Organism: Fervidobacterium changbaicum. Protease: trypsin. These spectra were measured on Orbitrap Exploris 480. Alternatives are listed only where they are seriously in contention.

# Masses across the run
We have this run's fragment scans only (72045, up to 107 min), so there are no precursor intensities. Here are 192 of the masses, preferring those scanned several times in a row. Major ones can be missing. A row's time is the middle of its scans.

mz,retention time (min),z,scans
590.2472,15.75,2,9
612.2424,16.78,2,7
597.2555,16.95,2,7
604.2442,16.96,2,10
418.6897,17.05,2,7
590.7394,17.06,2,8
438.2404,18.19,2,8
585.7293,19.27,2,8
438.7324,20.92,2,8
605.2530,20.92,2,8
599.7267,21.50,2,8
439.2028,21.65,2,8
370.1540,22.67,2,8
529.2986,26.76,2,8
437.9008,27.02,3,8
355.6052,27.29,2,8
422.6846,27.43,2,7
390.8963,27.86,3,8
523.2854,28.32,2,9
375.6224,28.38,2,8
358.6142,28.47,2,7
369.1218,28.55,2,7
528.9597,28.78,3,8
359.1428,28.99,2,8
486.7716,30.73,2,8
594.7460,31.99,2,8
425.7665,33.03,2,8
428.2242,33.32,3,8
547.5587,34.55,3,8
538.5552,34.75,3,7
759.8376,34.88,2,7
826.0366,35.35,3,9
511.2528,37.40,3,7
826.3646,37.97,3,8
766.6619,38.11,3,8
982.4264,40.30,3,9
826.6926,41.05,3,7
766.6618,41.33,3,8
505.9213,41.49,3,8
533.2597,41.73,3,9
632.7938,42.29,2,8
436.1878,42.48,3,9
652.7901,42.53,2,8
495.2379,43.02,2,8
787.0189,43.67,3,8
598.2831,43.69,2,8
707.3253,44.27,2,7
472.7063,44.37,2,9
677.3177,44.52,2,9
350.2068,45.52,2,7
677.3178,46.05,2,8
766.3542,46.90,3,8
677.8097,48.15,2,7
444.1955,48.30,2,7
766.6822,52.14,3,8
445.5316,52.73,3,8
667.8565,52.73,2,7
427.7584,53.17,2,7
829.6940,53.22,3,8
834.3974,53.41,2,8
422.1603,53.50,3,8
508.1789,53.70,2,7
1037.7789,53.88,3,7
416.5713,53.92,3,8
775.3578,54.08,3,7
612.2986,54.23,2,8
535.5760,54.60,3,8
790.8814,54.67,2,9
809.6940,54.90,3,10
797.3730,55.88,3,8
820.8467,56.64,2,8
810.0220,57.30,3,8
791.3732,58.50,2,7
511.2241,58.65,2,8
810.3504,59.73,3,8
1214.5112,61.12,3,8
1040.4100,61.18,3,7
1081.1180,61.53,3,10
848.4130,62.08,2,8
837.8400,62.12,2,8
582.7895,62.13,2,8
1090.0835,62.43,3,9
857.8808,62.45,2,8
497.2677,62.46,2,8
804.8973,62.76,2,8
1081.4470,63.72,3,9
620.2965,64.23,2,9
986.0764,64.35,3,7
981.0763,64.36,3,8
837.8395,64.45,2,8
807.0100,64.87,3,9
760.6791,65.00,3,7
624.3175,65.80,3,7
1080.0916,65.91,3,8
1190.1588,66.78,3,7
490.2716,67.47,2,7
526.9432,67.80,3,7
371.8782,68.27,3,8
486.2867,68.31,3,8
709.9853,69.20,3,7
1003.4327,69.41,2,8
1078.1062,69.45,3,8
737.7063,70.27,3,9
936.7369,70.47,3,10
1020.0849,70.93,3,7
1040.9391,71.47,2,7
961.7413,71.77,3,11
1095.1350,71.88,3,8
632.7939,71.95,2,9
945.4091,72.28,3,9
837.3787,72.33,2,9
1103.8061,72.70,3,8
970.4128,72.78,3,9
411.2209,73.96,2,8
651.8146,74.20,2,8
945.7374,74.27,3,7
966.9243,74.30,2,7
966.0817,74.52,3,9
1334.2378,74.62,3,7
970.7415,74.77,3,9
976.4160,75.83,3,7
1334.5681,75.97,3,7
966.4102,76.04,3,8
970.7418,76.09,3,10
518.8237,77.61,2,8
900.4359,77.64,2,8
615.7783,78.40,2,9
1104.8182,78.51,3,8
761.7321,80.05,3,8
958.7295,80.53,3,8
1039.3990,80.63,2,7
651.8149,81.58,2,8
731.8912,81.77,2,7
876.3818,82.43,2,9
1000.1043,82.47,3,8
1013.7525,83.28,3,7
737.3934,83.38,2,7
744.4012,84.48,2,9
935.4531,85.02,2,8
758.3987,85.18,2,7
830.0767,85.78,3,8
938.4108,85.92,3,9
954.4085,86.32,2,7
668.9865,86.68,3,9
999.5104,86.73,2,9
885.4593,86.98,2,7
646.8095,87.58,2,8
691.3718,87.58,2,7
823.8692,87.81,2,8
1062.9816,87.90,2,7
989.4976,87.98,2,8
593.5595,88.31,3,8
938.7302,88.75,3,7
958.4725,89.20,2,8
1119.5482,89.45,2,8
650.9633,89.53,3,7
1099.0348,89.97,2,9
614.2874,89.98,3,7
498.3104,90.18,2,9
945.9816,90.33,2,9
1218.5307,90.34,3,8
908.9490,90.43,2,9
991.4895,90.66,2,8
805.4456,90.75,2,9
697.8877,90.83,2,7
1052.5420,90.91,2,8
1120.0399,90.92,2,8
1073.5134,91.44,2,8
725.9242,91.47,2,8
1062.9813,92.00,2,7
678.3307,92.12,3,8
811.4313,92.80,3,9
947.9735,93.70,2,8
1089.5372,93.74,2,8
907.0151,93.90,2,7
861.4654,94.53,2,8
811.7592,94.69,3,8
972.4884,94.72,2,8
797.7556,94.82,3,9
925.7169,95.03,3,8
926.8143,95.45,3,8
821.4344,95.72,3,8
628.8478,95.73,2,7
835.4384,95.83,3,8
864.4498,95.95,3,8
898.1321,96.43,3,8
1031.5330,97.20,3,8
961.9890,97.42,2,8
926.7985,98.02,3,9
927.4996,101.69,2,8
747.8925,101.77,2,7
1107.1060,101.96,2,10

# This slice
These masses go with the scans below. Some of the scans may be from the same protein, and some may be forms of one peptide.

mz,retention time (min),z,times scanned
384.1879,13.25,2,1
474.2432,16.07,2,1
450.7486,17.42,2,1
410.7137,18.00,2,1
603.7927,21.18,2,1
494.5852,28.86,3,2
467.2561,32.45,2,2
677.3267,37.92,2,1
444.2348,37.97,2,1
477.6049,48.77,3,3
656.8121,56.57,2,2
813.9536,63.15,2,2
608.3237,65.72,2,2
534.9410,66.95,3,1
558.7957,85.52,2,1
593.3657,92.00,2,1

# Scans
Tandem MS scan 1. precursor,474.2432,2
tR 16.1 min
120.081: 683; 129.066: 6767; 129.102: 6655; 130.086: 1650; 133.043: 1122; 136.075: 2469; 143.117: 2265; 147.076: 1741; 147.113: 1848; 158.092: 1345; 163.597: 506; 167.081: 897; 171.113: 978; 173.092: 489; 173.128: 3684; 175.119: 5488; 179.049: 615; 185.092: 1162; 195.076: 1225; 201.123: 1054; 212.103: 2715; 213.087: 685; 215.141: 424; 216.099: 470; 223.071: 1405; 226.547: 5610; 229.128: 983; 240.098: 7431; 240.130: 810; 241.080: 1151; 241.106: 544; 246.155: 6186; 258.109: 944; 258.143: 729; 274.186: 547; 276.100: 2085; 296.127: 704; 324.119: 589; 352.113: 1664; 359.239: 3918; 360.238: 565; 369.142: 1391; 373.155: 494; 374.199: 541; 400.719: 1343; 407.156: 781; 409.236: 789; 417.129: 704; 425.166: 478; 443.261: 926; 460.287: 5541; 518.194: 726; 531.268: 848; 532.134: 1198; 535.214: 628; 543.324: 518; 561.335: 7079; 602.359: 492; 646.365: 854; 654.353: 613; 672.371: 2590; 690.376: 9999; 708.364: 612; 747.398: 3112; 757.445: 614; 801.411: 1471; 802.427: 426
Fragment ions: 175.12 -> y1 +R, 246.16 -> y2 +A, 359.24 -> y3 +I, 460.29 -> y4 +T, 561.34 -> y5 +T, 690.38 -> y6 +E, 258.11 -> b2 +EQ, 158.09 -> y1-NH3, 229.13 -> y2-NH3, 443.26 -> y4-NH3, 543.32 -> y5-H2O, 672.37 -> y6-H2O, 801.41 -> y7-NH3, 400.72 -> y7-H2O²⁺, 240.10 -> b2-H2O, 241.08 -> b2-NH3, 369.14 -> b3-H2O
Best match: EQETTIAR (99%)
Source protein: DUF3798 domain-containing protein (CBS1_05965, A0ABX5QSL4)

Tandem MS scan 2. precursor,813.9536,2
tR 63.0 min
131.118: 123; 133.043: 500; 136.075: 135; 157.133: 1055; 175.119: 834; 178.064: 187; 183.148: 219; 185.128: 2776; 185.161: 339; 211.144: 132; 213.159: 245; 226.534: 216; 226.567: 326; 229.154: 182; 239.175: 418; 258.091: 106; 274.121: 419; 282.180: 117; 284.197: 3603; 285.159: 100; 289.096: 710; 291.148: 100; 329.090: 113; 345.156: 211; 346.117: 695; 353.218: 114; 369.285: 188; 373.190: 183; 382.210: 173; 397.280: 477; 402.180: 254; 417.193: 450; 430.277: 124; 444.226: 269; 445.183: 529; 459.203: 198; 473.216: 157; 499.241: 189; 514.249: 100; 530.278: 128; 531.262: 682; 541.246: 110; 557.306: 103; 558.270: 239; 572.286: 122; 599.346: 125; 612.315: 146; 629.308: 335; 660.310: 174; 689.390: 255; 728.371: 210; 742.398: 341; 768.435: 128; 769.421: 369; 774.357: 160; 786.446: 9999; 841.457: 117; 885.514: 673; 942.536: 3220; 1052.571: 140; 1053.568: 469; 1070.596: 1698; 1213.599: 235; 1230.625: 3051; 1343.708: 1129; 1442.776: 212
Fragment ions: 175.12 -> y1 +R, 430.28 -> y4 +AAI, 689.39 -> y7 +GTT, 786.45 -> y8 +P, 885.51 -> y9 +V, 942.54 -> y10 +G, 1070.60 -> y11 +Q, 1230.63 -> y12 +C(+57.02), 1343.71 -> y13 +I, 1442.78 -> y14 +V, 185.13 -> b2 +AI, 284.20 -> b3 +V, 397.28 -> b4 +I, 557.31 -> b5 +C(+57.02), 742.40 -> b7 +QG, 841.46 -> b8 +V, 768.44 -> y8-H2O, 769.42 -> y8-NH3, 1053.57 -> y11-NH3, 1213.60 -> y12-NH3, 157.13 -> a2, 369.29 -> a4, 213.16 -> internal-IV, 274.12 -> internal-IC(+57.02), 289.10 -> internal-C(+57.02)Q, 346.12 -> internal-C(+57.02)QG, 373.19 -> internal-VIC(+57.02), 382.21 -> internal-QGVP, 402.18 -> internal-IC(+57.02)Q, 445.18 -> internal-C(+57.02)QGV, 459.20 -> internal-IC(+57.02)QG, 133.04 -> Imm-C(cam)
Best match: AIVIC(+57.02)QGVPGTTAAIR (99%)
Source protein: DUF3798 domain-containing protein (CBS1_05965, A0ABX5QSL4)

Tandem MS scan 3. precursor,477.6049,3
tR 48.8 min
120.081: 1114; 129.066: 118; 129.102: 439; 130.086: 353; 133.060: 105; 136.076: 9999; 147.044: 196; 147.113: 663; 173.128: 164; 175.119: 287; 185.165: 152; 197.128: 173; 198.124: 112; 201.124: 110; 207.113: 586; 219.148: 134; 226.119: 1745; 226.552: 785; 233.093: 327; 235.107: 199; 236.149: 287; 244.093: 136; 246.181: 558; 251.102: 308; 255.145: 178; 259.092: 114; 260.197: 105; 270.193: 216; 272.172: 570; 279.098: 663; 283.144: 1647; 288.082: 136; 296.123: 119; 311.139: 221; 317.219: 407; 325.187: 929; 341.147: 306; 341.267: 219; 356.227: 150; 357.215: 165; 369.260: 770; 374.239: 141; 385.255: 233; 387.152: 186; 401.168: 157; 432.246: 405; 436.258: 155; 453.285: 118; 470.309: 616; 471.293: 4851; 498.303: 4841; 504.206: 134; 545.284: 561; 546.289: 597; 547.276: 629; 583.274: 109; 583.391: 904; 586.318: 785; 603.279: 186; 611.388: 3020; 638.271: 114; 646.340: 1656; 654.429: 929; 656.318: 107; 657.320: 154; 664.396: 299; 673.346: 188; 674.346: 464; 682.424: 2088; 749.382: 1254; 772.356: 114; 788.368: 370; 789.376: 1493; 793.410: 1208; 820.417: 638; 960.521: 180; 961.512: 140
Fragment ions: 147.11 -> y1 +K, 246.18 -> y2 +V, 374.24 -> y3 +Q, 471.29 -> y4 +P, 236.15 -> y4²⁺, 586.32 -> y5 +D, 749.38 -> y6 +Y, 820.42 -> y7 +A, 270.19 -> b2 +RI, 369.26 -> b3 +V, 498.30 -> b4 +E, 611.39 -> b5 +L, 682.42 -> b6 +A, 960.52 -> b8 +YD, 129.10 -> y1-H2O, 130.09 -> y1-NH3, 356.23 -> y3-H2O, 357.22 -> y3-NH3, 453.29 -> y4-H2O, 341.27 -> a3, 470.31 -> a4, 583.39 -> a5, 654.43 -> a6, 198.12 -> internal-PQ-CO, 207.11 -> internal-AY-CO, 226.12 -> internal-PQ, 235.11 -> internal-AY, 251.10 -> internal-YD-CO, 279.10 -> internal-YD, 325.19 -> internal-PQV, 341.15 -> internal-DPQ, 504.21 -> internal-YDPQ, 136.08 -> Imm-Y
Best match: RIVELAYDPQVK (99%)
Source protein: DUF3798 domain-containing protein (CBS1_05965, A0ABX5QSL4)

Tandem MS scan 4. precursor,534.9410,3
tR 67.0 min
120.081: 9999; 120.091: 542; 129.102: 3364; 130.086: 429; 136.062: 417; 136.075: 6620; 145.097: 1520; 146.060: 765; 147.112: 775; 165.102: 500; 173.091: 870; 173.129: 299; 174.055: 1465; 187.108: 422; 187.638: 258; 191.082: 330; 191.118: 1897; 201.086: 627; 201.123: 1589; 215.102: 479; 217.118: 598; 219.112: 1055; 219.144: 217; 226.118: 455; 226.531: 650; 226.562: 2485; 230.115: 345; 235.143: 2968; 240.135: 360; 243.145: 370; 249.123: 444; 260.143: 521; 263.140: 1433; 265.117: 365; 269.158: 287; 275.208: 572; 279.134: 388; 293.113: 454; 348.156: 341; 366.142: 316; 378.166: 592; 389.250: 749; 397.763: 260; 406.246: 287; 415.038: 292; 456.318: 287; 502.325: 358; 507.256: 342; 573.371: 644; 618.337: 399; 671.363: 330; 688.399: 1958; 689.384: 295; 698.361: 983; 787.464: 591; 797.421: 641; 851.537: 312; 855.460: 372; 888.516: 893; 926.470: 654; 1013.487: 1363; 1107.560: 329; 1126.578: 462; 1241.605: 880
Fragment ions: 147.11 -> y1 +K, 275.21 -> y2 +K, 406.25 -> y3 +M, 698.36 -> y5 +YE, 797.42 -> y6 +V, 926.47 -> y7 +E, 1013.49 -> y8 +S, 507.26 -> y8²⁺, 1126.58 -> y9 +I, 1241.61 -> y10 +D, 263.14 -> b2 +VY, 129.10 -> y1-H2O, 130.09 -> y1-NH3, 235.14 -> a2, 378.17 -> internal-YVD, 136.08 -> Imm-Y
Best match: VYVDISEVYEMKK (99%)
Source protein: N-acetylglucosaminyl deacetylase, LmbE family (CBS1_09405, A0AAE6CEH8)

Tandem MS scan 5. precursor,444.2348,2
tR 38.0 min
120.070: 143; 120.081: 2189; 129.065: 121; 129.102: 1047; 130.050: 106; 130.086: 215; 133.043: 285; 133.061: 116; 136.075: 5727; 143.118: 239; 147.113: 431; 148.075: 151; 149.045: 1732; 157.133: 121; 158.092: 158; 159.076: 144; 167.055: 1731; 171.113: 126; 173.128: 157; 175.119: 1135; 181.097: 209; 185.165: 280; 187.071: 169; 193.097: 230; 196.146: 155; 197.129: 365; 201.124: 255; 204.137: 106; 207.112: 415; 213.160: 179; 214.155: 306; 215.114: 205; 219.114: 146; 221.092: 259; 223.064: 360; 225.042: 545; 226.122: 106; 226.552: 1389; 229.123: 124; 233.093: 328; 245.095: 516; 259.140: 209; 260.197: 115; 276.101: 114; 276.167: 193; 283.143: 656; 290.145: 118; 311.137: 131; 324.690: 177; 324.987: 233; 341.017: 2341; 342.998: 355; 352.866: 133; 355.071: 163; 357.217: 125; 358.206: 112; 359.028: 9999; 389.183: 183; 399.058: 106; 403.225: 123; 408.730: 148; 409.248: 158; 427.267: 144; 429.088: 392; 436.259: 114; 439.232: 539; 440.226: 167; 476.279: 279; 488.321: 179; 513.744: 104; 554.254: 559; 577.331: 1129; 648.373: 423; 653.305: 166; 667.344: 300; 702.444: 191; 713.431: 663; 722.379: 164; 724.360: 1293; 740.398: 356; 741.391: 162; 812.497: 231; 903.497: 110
Fragment ions: 147.11 -> y1 +K, 476.28 -> y4 +KSN, 577.33 -> y5 +T, 740.40 -> y6 +Y, 311.14 -> b2 +FY, 129.10 -> y1-H2O, 130.09 -> y1-NH3, 722.38 -> y6-H2O, 283.14 -> a2, 120.08 -> Imm-F, 136.08 -> Imm-Y
Best match: FYTKSNK (45%)

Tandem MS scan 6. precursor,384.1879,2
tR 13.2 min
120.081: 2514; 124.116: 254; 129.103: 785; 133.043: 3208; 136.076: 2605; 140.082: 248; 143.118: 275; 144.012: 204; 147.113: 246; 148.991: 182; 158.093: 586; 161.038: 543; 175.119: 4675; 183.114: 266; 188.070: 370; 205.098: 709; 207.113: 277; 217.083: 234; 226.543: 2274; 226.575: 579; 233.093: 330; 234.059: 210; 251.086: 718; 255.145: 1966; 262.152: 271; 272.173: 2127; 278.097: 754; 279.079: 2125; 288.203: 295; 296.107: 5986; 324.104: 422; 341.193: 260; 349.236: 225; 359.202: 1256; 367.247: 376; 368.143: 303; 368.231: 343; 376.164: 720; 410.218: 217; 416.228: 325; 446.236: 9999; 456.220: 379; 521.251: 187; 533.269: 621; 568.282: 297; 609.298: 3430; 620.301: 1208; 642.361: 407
Fragment ions: 175.12 -> y1 +R, 262.15 -> y2 +S, 446.24 -> y4 +PS, 533.27 -> y5 +S, 620.30 -> y6 +S, 158.09 -> y1-NH3, 207.11 -> a2, 120.08 -> Imm-F
Best match: FSSPSSR (98%)
Source protein: N-acetylglucosaminyl deacetylase, LmbE family (CBS1_09405, A0AAE6CEH8)

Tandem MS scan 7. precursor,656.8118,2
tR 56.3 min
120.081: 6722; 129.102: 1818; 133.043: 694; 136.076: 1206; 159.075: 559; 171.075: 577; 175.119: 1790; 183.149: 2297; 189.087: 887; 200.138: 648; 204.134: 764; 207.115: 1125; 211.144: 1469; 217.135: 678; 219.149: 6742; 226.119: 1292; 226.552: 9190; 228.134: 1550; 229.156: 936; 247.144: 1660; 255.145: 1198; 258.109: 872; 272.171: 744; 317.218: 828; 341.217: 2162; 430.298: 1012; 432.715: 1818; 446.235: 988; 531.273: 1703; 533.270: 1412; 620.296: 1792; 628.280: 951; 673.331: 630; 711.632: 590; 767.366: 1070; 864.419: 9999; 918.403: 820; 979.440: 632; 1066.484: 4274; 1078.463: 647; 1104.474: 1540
Compared with scan 6, this peptide measures about 545.25 Da heavier. Recurring here: that scan's y1, y4, y5 and y6.
Fragment ions: 175.12 -> y1 +R, 446.24 -> y4 +PSS, 533.27 -> y5 +S, 620.30 -> y6 +S, 767.37 -> y7 +F, 864.42 -> y8 +P, 432.72 -> y8²⁺, 979.44 -> y9 +D, 1066.48 -> y10 +S, 247.14 -> b2 +FV, 219.15 -> a2, 120.08 -> Imm-F
Best match: FVSDPFSSPSSR (99%)
Source protein: N-acetylglucosaminyl deacetylase, LmbE family (CBS1_09405, A0AAE6CEH8)

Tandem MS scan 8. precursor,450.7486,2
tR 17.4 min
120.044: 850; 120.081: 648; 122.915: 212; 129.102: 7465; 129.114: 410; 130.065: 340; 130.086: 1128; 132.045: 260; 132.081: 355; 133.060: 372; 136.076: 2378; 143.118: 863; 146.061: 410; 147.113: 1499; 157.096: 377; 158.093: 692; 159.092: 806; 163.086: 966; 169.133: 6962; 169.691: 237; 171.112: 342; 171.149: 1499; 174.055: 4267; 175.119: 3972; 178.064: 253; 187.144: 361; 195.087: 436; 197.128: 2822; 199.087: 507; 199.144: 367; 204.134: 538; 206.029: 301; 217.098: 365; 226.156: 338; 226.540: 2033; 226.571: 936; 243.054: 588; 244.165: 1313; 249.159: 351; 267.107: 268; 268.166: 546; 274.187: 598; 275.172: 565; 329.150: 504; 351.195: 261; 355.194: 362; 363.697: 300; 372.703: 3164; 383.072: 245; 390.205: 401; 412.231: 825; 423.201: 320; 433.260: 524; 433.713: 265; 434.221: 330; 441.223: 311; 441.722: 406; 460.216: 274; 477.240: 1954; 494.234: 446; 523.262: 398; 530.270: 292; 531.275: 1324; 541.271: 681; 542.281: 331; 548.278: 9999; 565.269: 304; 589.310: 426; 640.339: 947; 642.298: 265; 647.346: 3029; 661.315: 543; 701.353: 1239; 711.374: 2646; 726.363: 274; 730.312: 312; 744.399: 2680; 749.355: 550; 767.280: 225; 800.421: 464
Fragment ions: no ion series assigned
Best match: unknown

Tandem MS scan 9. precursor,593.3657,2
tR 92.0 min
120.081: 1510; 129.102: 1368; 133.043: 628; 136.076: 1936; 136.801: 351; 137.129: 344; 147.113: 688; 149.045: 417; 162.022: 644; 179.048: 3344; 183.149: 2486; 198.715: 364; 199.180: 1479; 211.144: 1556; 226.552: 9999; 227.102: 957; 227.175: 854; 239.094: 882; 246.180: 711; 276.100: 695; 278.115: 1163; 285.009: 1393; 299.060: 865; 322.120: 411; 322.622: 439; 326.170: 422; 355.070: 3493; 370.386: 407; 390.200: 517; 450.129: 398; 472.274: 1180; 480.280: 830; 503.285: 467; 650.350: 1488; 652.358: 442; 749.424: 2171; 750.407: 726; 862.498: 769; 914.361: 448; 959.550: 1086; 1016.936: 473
Fragment ions: 147.11 -> y1 +K, 390.20 -> y3 +NE, 503.29 -> y4 +L, 650.35 -> y5 +F, 749.42 -> y6 +V, 862.50 -> y7 +L, 959.55 -> y8 +P, 480.28 -> y8²⁺, 227.18 -> b2 +LI, 129.10 -> y1-H2O, 199.18 -> a2, 120.08 -> Imm-F
Best match: LIPLVFLNEK (99%)
Source protein: tRNA(Ile)-lysidine synthase (tilS, A0ABX5QPM4)

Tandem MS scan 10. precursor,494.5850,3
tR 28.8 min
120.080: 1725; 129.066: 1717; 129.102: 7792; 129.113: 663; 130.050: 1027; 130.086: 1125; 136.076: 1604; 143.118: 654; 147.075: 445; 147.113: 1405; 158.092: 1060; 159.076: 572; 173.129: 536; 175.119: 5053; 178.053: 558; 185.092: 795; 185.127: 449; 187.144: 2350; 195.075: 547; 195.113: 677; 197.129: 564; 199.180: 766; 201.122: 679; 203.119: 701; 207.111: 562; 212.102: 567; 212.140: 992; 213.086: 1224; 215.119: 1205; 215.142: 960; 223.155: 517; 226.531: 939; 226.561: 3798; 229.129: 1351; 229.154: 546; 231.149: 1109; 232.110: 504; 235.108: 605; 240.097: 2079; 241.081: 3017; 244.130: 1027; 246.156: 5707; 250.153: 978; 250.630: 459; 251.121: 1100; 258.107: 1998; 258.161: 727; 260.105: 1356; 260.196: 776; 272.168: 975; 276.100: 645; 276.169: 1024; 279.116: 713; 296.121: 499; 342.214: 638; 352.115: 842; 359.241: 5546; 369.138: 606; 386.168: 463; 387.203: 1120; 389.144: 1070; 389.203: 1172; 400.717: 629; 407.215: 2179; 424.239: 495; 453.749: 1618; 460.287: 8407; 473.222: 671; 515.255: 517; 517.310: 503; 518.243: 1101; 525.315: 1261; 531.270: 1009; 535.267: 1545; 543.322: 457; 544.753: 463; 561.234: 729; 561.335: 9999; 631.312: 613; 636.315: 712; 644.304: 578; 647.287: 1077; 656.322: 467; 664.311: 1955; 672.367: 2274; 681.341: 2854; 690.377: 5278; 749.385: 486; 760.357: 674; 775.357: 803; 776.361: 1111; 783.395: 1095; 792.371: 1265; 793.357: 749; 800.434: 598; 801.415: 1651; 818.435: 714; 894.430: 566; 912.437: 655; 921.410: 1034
Relative to scan 1, the neutral mass is about 534.26 Da heavier. Shared peaks include that scan's y1, y2, y3, y4, y5 and y6. Shifted by that mass: scan 1's b2 to 792.37 (b6 here).
Fragment ions: 175.12 -> y1 +R, 246.16 -> y2 +A, 359.24 -> y3 +I, 460.29 -> y4 +T, 561.34 -> y5 +T, 690.38 -> y6 +E, 818.44 -> y7 +Q, 276.17 -> b2 +KF, 407.22 -> b3 +M, 535.27 -> b4 +Q, 664.31 -> b5 +E, 792.37 -> b6 +Q, 921.41 -> b7 +E, 158.09 -> y1-NH3, 229.13 -> y2-NH3, 342.21 -> y3-NH3, 543.32 -> y5-H2O, 272.17 -> y5-H2O²⁺, 672.37 -> y6-H2O, 801.42 -> y7-NH3, 400.72 -> y7-H2O²⁺, 258.16 -> b2-H2O, 389.20 -> b3-H2O, 518.24 -> b4-NH3, 647.29 -> b5-NH3, 636.32 -> a5, 185.13 -> internal-IA, 232.11 -> internal-MQ-CO, 240.10 -> internal-QE-H2O, 251.12 -> internal-FM-CO, 258.11 -> internal-QE, 260.11 -> internal-MQ, 279.12 -> internal-FM, 386.17 -> internal-QEQ, 120.08 -> Imm-F, 129.11 -> Imm-R
Best match: KFMQEQETTIAR (99%)
Source protein: DUF3798 domain-containing protein (CBS1_05965, A0ABX5QSL4)

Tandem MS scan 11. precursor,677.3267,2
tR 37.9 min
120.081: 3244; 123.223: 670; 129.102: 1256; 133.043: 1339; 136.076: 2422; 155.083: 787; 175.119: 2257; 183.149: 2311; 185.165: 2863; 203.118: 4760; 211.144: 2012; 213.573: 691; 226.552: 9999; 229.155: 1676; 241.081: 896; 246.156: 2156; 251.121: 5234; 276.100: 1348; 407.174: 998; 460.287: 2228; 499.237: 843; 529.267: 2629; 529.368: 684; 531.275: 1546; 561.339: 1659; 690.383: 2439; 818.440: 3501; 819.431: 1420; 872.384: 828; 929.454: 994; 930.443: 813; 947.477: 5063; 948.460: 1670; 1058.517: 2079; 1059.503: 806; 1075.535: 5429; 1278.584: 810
Against scan 10, the neutral mass is about 128.09 Da lighter. Recurring here: scan 10's y1, y2, y4, y5, y6 and y7. Shifted by that mass: that scan's b4 to 407.17 (b3 here).
Fragment ions: 175.12 -> y1 +R, 246.16 -> y2 +A, 460.29 -> y4 +TI, 561.34 -> y5 +T, 690.38 -> y6 +E, 818.44 -> y7 +Q, 947.48 -> y8 +E, 1075.54 -> y9 +Q, 407.17 -> b3 +FMQ, 930.44 -> y8-NH3, 1058.52 -> y9-NH3, 529.27 -> y9-H2O²⁺, 251.12 -> a2, 120.08 -> Imm-F
Best match: FMQEQETTIAR (99%)
Source protein: DUF3798 domain-containing protein (CBS1_05965, A0ABX5QSL4)

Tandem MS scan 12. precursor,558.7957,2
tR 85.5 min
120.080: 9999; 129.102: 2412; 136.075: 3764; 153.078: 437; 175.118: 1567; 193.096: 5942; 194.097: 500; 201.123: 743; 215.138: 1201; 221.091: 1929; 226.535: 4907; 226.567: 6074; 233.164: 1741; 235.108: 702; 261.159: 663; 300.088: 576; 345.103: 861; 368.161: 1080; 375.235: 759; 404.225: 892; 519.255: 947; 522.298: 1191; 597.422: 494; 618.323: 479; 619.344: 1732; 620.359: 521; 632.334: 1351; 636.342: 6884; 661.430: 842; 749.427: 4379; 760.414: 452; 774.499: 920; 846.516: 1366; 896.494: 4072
Fragment ions: 175.12 -> y1 +R, 375.24 -> y3 +SL, 522.30 -> y4 +F, 636.34 -> y5 +N, 749.43 -> y6 +I, 896.49 -> y7 +F, 221.09 -> b2 +GY, 368.16 -> b3 +F, 193.10 -> a2, 201.12 -> internal-SL, 233.16 -> internal-FI-CO, 235.11 -> internal-FS, 261.16 -> internal-FI, 120.08 -> Imm-F, 136.08 -> Imm-Y
Best match: GYFINFSLR (99%)
Source protein: tRNA(Ile)-lysidine synthase (tilS, A0ABX5QPM4)

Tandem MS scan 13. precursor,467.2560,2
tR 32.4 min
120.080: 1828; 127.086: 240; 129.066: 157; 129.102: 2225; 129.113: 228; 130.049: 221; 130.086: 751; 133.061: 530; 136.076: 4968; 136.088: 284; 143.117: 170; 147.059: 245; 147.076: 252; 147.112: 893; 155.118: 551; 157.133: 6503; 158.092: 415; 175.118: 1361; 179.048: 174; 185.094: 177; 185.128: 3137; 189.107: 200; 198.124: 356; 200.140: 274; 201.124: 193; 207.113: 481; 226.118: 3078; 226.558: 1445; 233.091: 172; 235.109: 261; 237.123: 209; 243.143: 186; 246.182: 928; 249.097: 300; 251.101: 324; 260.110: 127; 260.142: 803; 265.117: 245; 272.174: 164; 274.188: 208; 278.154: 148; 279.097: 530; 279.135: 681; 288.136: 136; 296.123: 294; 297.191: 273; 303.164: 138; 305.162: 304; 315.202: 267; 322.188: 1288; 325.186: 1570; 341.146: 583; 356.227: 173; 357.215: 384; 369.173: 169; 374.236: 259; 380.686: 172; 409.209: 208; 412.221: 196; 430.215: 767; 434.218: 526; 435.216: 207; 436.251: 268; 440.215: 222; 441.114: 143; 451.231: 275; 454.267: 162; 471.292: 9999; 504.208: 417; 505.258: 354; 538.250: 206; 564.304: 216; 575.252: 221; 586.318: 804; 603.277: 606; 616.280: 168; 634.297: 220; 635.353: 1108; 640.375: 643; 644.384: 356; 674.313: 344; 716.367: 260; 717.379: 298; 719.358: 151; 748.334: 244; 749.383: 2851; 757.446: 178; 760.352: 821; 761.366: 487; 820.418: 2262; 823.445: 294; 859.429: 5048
Compared with scan 3, the neutral mass is about 497.30 Da lighter. Recurring here: that scan's y1, y2, y3, y4, y5, y6 and y7. Moved by the same mass: scan 3's b6 to 185.13 (b2 here).
Fragment ions: 147.11 -> y1 +K, 246.18 -> y2 +V, 374.24 -> y3 +Q, 471.29 -> y4 +P, 586.32 -> y5 +D, 749.38 -> y6 +Y, 820.42 -> y7 +A, 185.13 -> b2 +LA, 129.10 -> y1-H2O, 130.09 -> y1-NH3, 356.23 -> y3-H2O, 357.22 -> y3-NH3, 454.27 -> y4-NH3, 157.13 -> a2, 198.12 -> internal-PQ-CO, 207.11 -> internal-AY-CO, 226.12 -> internal-PQ, 235.11 -> internal-AY, 251.10 -> internal-YD-CO, 279.10 -> internal-YD, 325.19 -> internal-PQV, 341.15 -> internal-DPQ, 440.22 -> internal-DPQV, 504.21 -> internal-YDPQ, 136.08 -> Imm-Y
Best match: LAYDPQVK (99%)
Source protein: DUF3798 domain-containing protein (CBS1_05965, A0ABX5QSL4)

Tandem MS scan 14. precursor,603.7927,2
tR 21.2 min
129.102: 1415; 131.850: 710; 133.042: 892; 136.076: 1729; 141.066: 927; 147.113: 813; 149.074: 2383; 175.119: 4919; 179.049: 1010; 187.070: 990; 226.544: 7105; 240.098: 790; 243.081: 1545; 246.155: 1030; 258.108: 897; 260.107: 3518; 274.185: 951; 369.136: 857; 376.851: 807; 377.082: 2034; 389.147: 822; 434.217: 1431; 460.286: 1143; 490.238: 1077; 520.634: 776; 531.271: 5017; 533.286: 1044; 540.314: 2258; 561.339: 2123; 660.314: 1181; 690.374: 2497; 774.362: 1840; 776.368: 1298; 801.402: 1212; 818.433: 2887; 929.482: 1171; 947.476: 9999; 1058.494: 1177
Compared with scan 11, this peptide measures about 147.07 Da lighter. The peaks in common include that scan's y1, y2, y4, y5, y6, y7 and y8. Moved by the same mass: scan 11's b3 to 260.11 (b2 here).
Fragment ions: 175.12 -> y1 +R, 246.16 -> y2 +A, 460.29 -> y4 +TI, 561.34 -> y5 +T, 690.37 -> y6 +E, 818.43 -> y7 +Q, 947.48 -> y8 +E, 260.11 -> b2 +MQ, 389.15 -> b3 +E, 801.40 -> y7-NH3, 243.08 -> b2-NH3, 240.10 -> internal-QE-H2O, 258.11 -> internal-QE
Best match: MQEQETTIAR (99%)
Source protein: DUF3798 domain-containing protein (CBS1_05965, A0ABX5QSL4)

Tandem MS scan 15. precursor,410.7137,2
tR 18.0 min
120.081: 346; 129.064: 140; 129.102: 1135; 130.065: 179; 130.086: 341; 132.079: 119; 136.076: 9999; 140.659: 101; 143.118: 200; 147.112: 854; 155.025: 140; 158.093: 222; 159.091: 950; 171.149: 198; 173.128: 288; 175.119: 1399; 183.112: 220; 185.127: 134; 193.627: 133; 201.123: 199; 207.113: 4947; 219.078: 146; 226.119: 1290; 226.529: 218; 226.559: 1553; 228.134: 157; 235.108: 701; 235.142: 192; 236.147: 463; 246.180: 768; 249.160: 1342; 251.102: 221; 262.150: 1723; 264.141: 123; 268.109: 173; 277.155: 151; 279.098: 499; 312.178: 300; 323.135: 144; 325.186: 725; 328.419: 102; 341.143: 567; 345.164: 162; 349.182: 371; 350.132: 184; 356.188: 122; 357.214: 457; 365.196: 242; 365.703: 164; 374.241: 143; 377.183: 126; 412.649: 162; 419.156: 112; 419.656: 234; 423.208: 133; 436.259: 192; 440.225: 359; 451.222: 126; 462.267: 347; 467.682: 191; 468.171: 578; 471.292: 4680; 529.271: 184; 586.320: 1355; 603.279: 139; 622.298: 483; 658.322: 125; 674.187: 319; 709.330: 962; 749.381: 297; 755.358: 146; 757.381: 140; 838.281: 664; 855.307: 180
Compared with scan 13, this peptide measures about 113.08 Da lighter. Recurring here: that scan's y1, y2, y3, y4, y5 and y6.
Fragment ions: 147.11 -> y1 +K, 246.18 -> y2 +V, 374.24 -> y3 +Q, 471.29 -> y4 +P, 236.15 -> y4²⁺, 586.32 -> y5 +D, 749.38 -> y6 +Y, 235.11 -> b2 +AY, 350.13 -> b3 +D, 129.10 -> y1-H2O, 130.09 -> y1-NH3, 357.21 -> y3-NH3, 207.11 -> a2, 226.12 -> internal-PQ, 228.13 -> internal-QV, 251.10 -> internal-YD-CO, 279.10 -> internal-YD, 325.19 -> internal-PQV, 341.14 -> internal-DPQ, 136.08 -> Imm-Y
Best match: AYDPQVK (99%)
Source protein: DUF3798 domain-containing protein (CBS1_05965, A0ABX5QSL4)

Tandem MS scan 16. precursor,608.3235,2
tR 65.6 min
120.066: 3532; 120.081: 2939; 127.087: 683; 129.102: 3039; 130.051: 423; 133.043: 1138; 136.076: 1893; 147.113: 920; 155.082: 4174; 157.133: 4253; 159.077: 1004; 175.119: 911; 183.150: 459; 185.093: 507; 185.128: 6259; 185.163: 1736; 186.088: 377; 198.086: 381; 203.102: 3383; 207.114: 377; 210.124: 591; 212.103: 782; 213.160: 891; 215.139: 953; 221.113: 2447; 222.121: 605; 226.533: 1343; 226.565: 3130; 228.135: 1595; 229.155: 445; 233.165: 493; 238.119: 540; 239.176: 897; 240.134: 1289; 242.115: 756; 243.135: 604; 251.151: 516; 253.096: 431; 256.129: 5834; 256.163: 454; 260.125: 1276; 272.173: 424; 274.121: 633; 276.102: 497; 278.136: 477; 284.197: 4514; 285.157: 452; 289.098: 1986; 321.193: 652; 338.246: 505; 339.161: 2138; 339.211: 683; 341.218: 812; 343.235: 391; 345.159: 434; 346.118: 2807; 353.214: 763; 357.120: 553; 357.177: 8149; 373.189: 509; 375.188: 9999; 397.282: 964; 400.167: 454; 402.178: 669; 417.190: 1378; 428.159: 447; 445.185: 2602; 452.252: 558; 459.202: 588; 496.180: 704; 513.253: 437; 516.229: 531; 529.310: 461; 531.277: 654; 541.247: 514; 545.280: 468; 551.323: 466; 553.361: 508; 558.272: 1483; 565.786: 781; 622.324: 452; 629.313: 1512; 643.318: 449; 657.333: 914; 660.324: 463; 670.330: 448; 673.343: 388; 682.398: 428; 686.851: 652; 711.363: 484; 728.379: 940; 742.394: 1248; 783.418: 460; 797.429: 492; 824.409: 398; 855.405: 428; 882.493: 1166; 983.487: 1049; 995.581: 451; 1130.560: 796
Relative to scan 2, this peptide measures about 411.26 Da lighter. The peaks in common include scan 2's b2, b3, b4 and b7. Moved by the same mass: scan 2's y7 to 278.14 (y3 here), y8 to 375.19 (y4 here), y10 to 531.28 (y6 here).
Fragment ions: 120.07 -> y1 +T, 221.11 -> y2 +T, 278.14 -> y3 +G, 375.19 -> y4 +P, 531.28 -> y6 +GV, 185.13 -> b2 +AI, 284.20 -> b3 +V, 397.28 -> b4 +I, 742.39 -> b7 +C(+57.02)QG, 203.10 -> y2-H2O, 260.13 -> y3-H2O, 357.18 -> y4-H2O, 157.13 -> a2, 238.12 -> internal-PGT-H2O, 256.13 -> internal-PGT, 285.16 -> internal-QGV, 346.12 -> internal-C(+57.02)QG, 373.19 -> internal-VIC(+57.02), 402.18 -> internal-IC(+57.02)Q, 445.19 -> internal-C(+57.02)QGV, 459.20 -> internal-IC(+57.02)QG, 133.04 -> Imm-C(cam)
Best match: AIVIC(+57.02)QGVPGTT (99%)
Source protein: DUF3798 domain-containing protein (CBS1_05965, A0ABX5QSL4)

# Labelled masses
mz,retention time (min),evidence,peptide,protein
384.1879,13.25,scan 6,FSSPSSR,"N-acetylglucosaminyl deacetylase, LmbE family (A0AAE6CEH8)"
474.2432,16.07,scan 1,EQETTIAR,DUF3798 domain-containing protein (A0ABX5QSL4)
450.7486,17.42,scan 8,unlabelled,-
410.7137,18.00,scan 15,AYDPQVK,DUF3798 domain-containing protein (A0ABX5QSL4)
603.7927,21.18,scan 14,MQEQETTIAR,DUF3798 domain-containing protein (A0ABX5QSL4)
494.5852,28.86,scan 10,KFMQEQETTIAR,DUF3798 domain-containing protein (A0ABX5QSL4)
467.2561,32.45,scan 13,LAYDPQVK,DUF3798 domain-containing protein (A0ABX5QSL4)
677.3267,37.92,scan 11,FMQEQETTIAR,DUF3798 domain-containing protein (A0ABX5QSL4)
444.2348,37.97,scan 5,FYTKSNK (only a guess),-
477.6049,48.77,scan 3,RIVELAYDPQVK,DUF3798 domain-containing protein (A0ABX5QSL4)
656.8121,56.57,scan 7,FVSDPFSSPSSR,"N-acetylglucosaminyl deacetylase, LmbE family (A0AAE6CEH8)"
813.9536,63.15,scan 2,AIVIC(+57.02)QGVPGTTAAIR,DUF3798 domain-containing protein (A0ABX5QSL4)
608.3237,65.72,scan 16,AIVIC(+57.02)QGVPGTT,DUF3798 domain-containing protein (A0ABX5QSL4)
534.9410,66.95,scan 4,VYVDISEVYEMKK,"N-acetylglucosaminyl deacetylase, LmbE family (A0AAE6CEH8)"
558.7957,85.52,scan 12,GYFINFSLR,tilS
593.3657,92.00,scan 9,LIPLVFLNEK,tilS

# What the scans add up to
- Scans 1, 2, 3, 10, 11, 13, 14, 15 and 16: 9 peptides of DUF3798 domain-containing protein (CBS1_05965, A0ABX5QSL4). These scans cover residues 61-99 of its 371 residues.
- Scans 4, 6 and 7: 3 peptides of N-acetylglucosaminyl deacetylase, LmbE family (CBS1_09405, A0AAE6CEH8). These scans cover residues 150-174 of its 216 residues.
- Scans 9 and 12: 2 peptides of tRNA(Ile)-lysidine synthase (tilS, A0ABX5QPM4). These scans cover residues 359-367 and 412-421 of its 451 residues.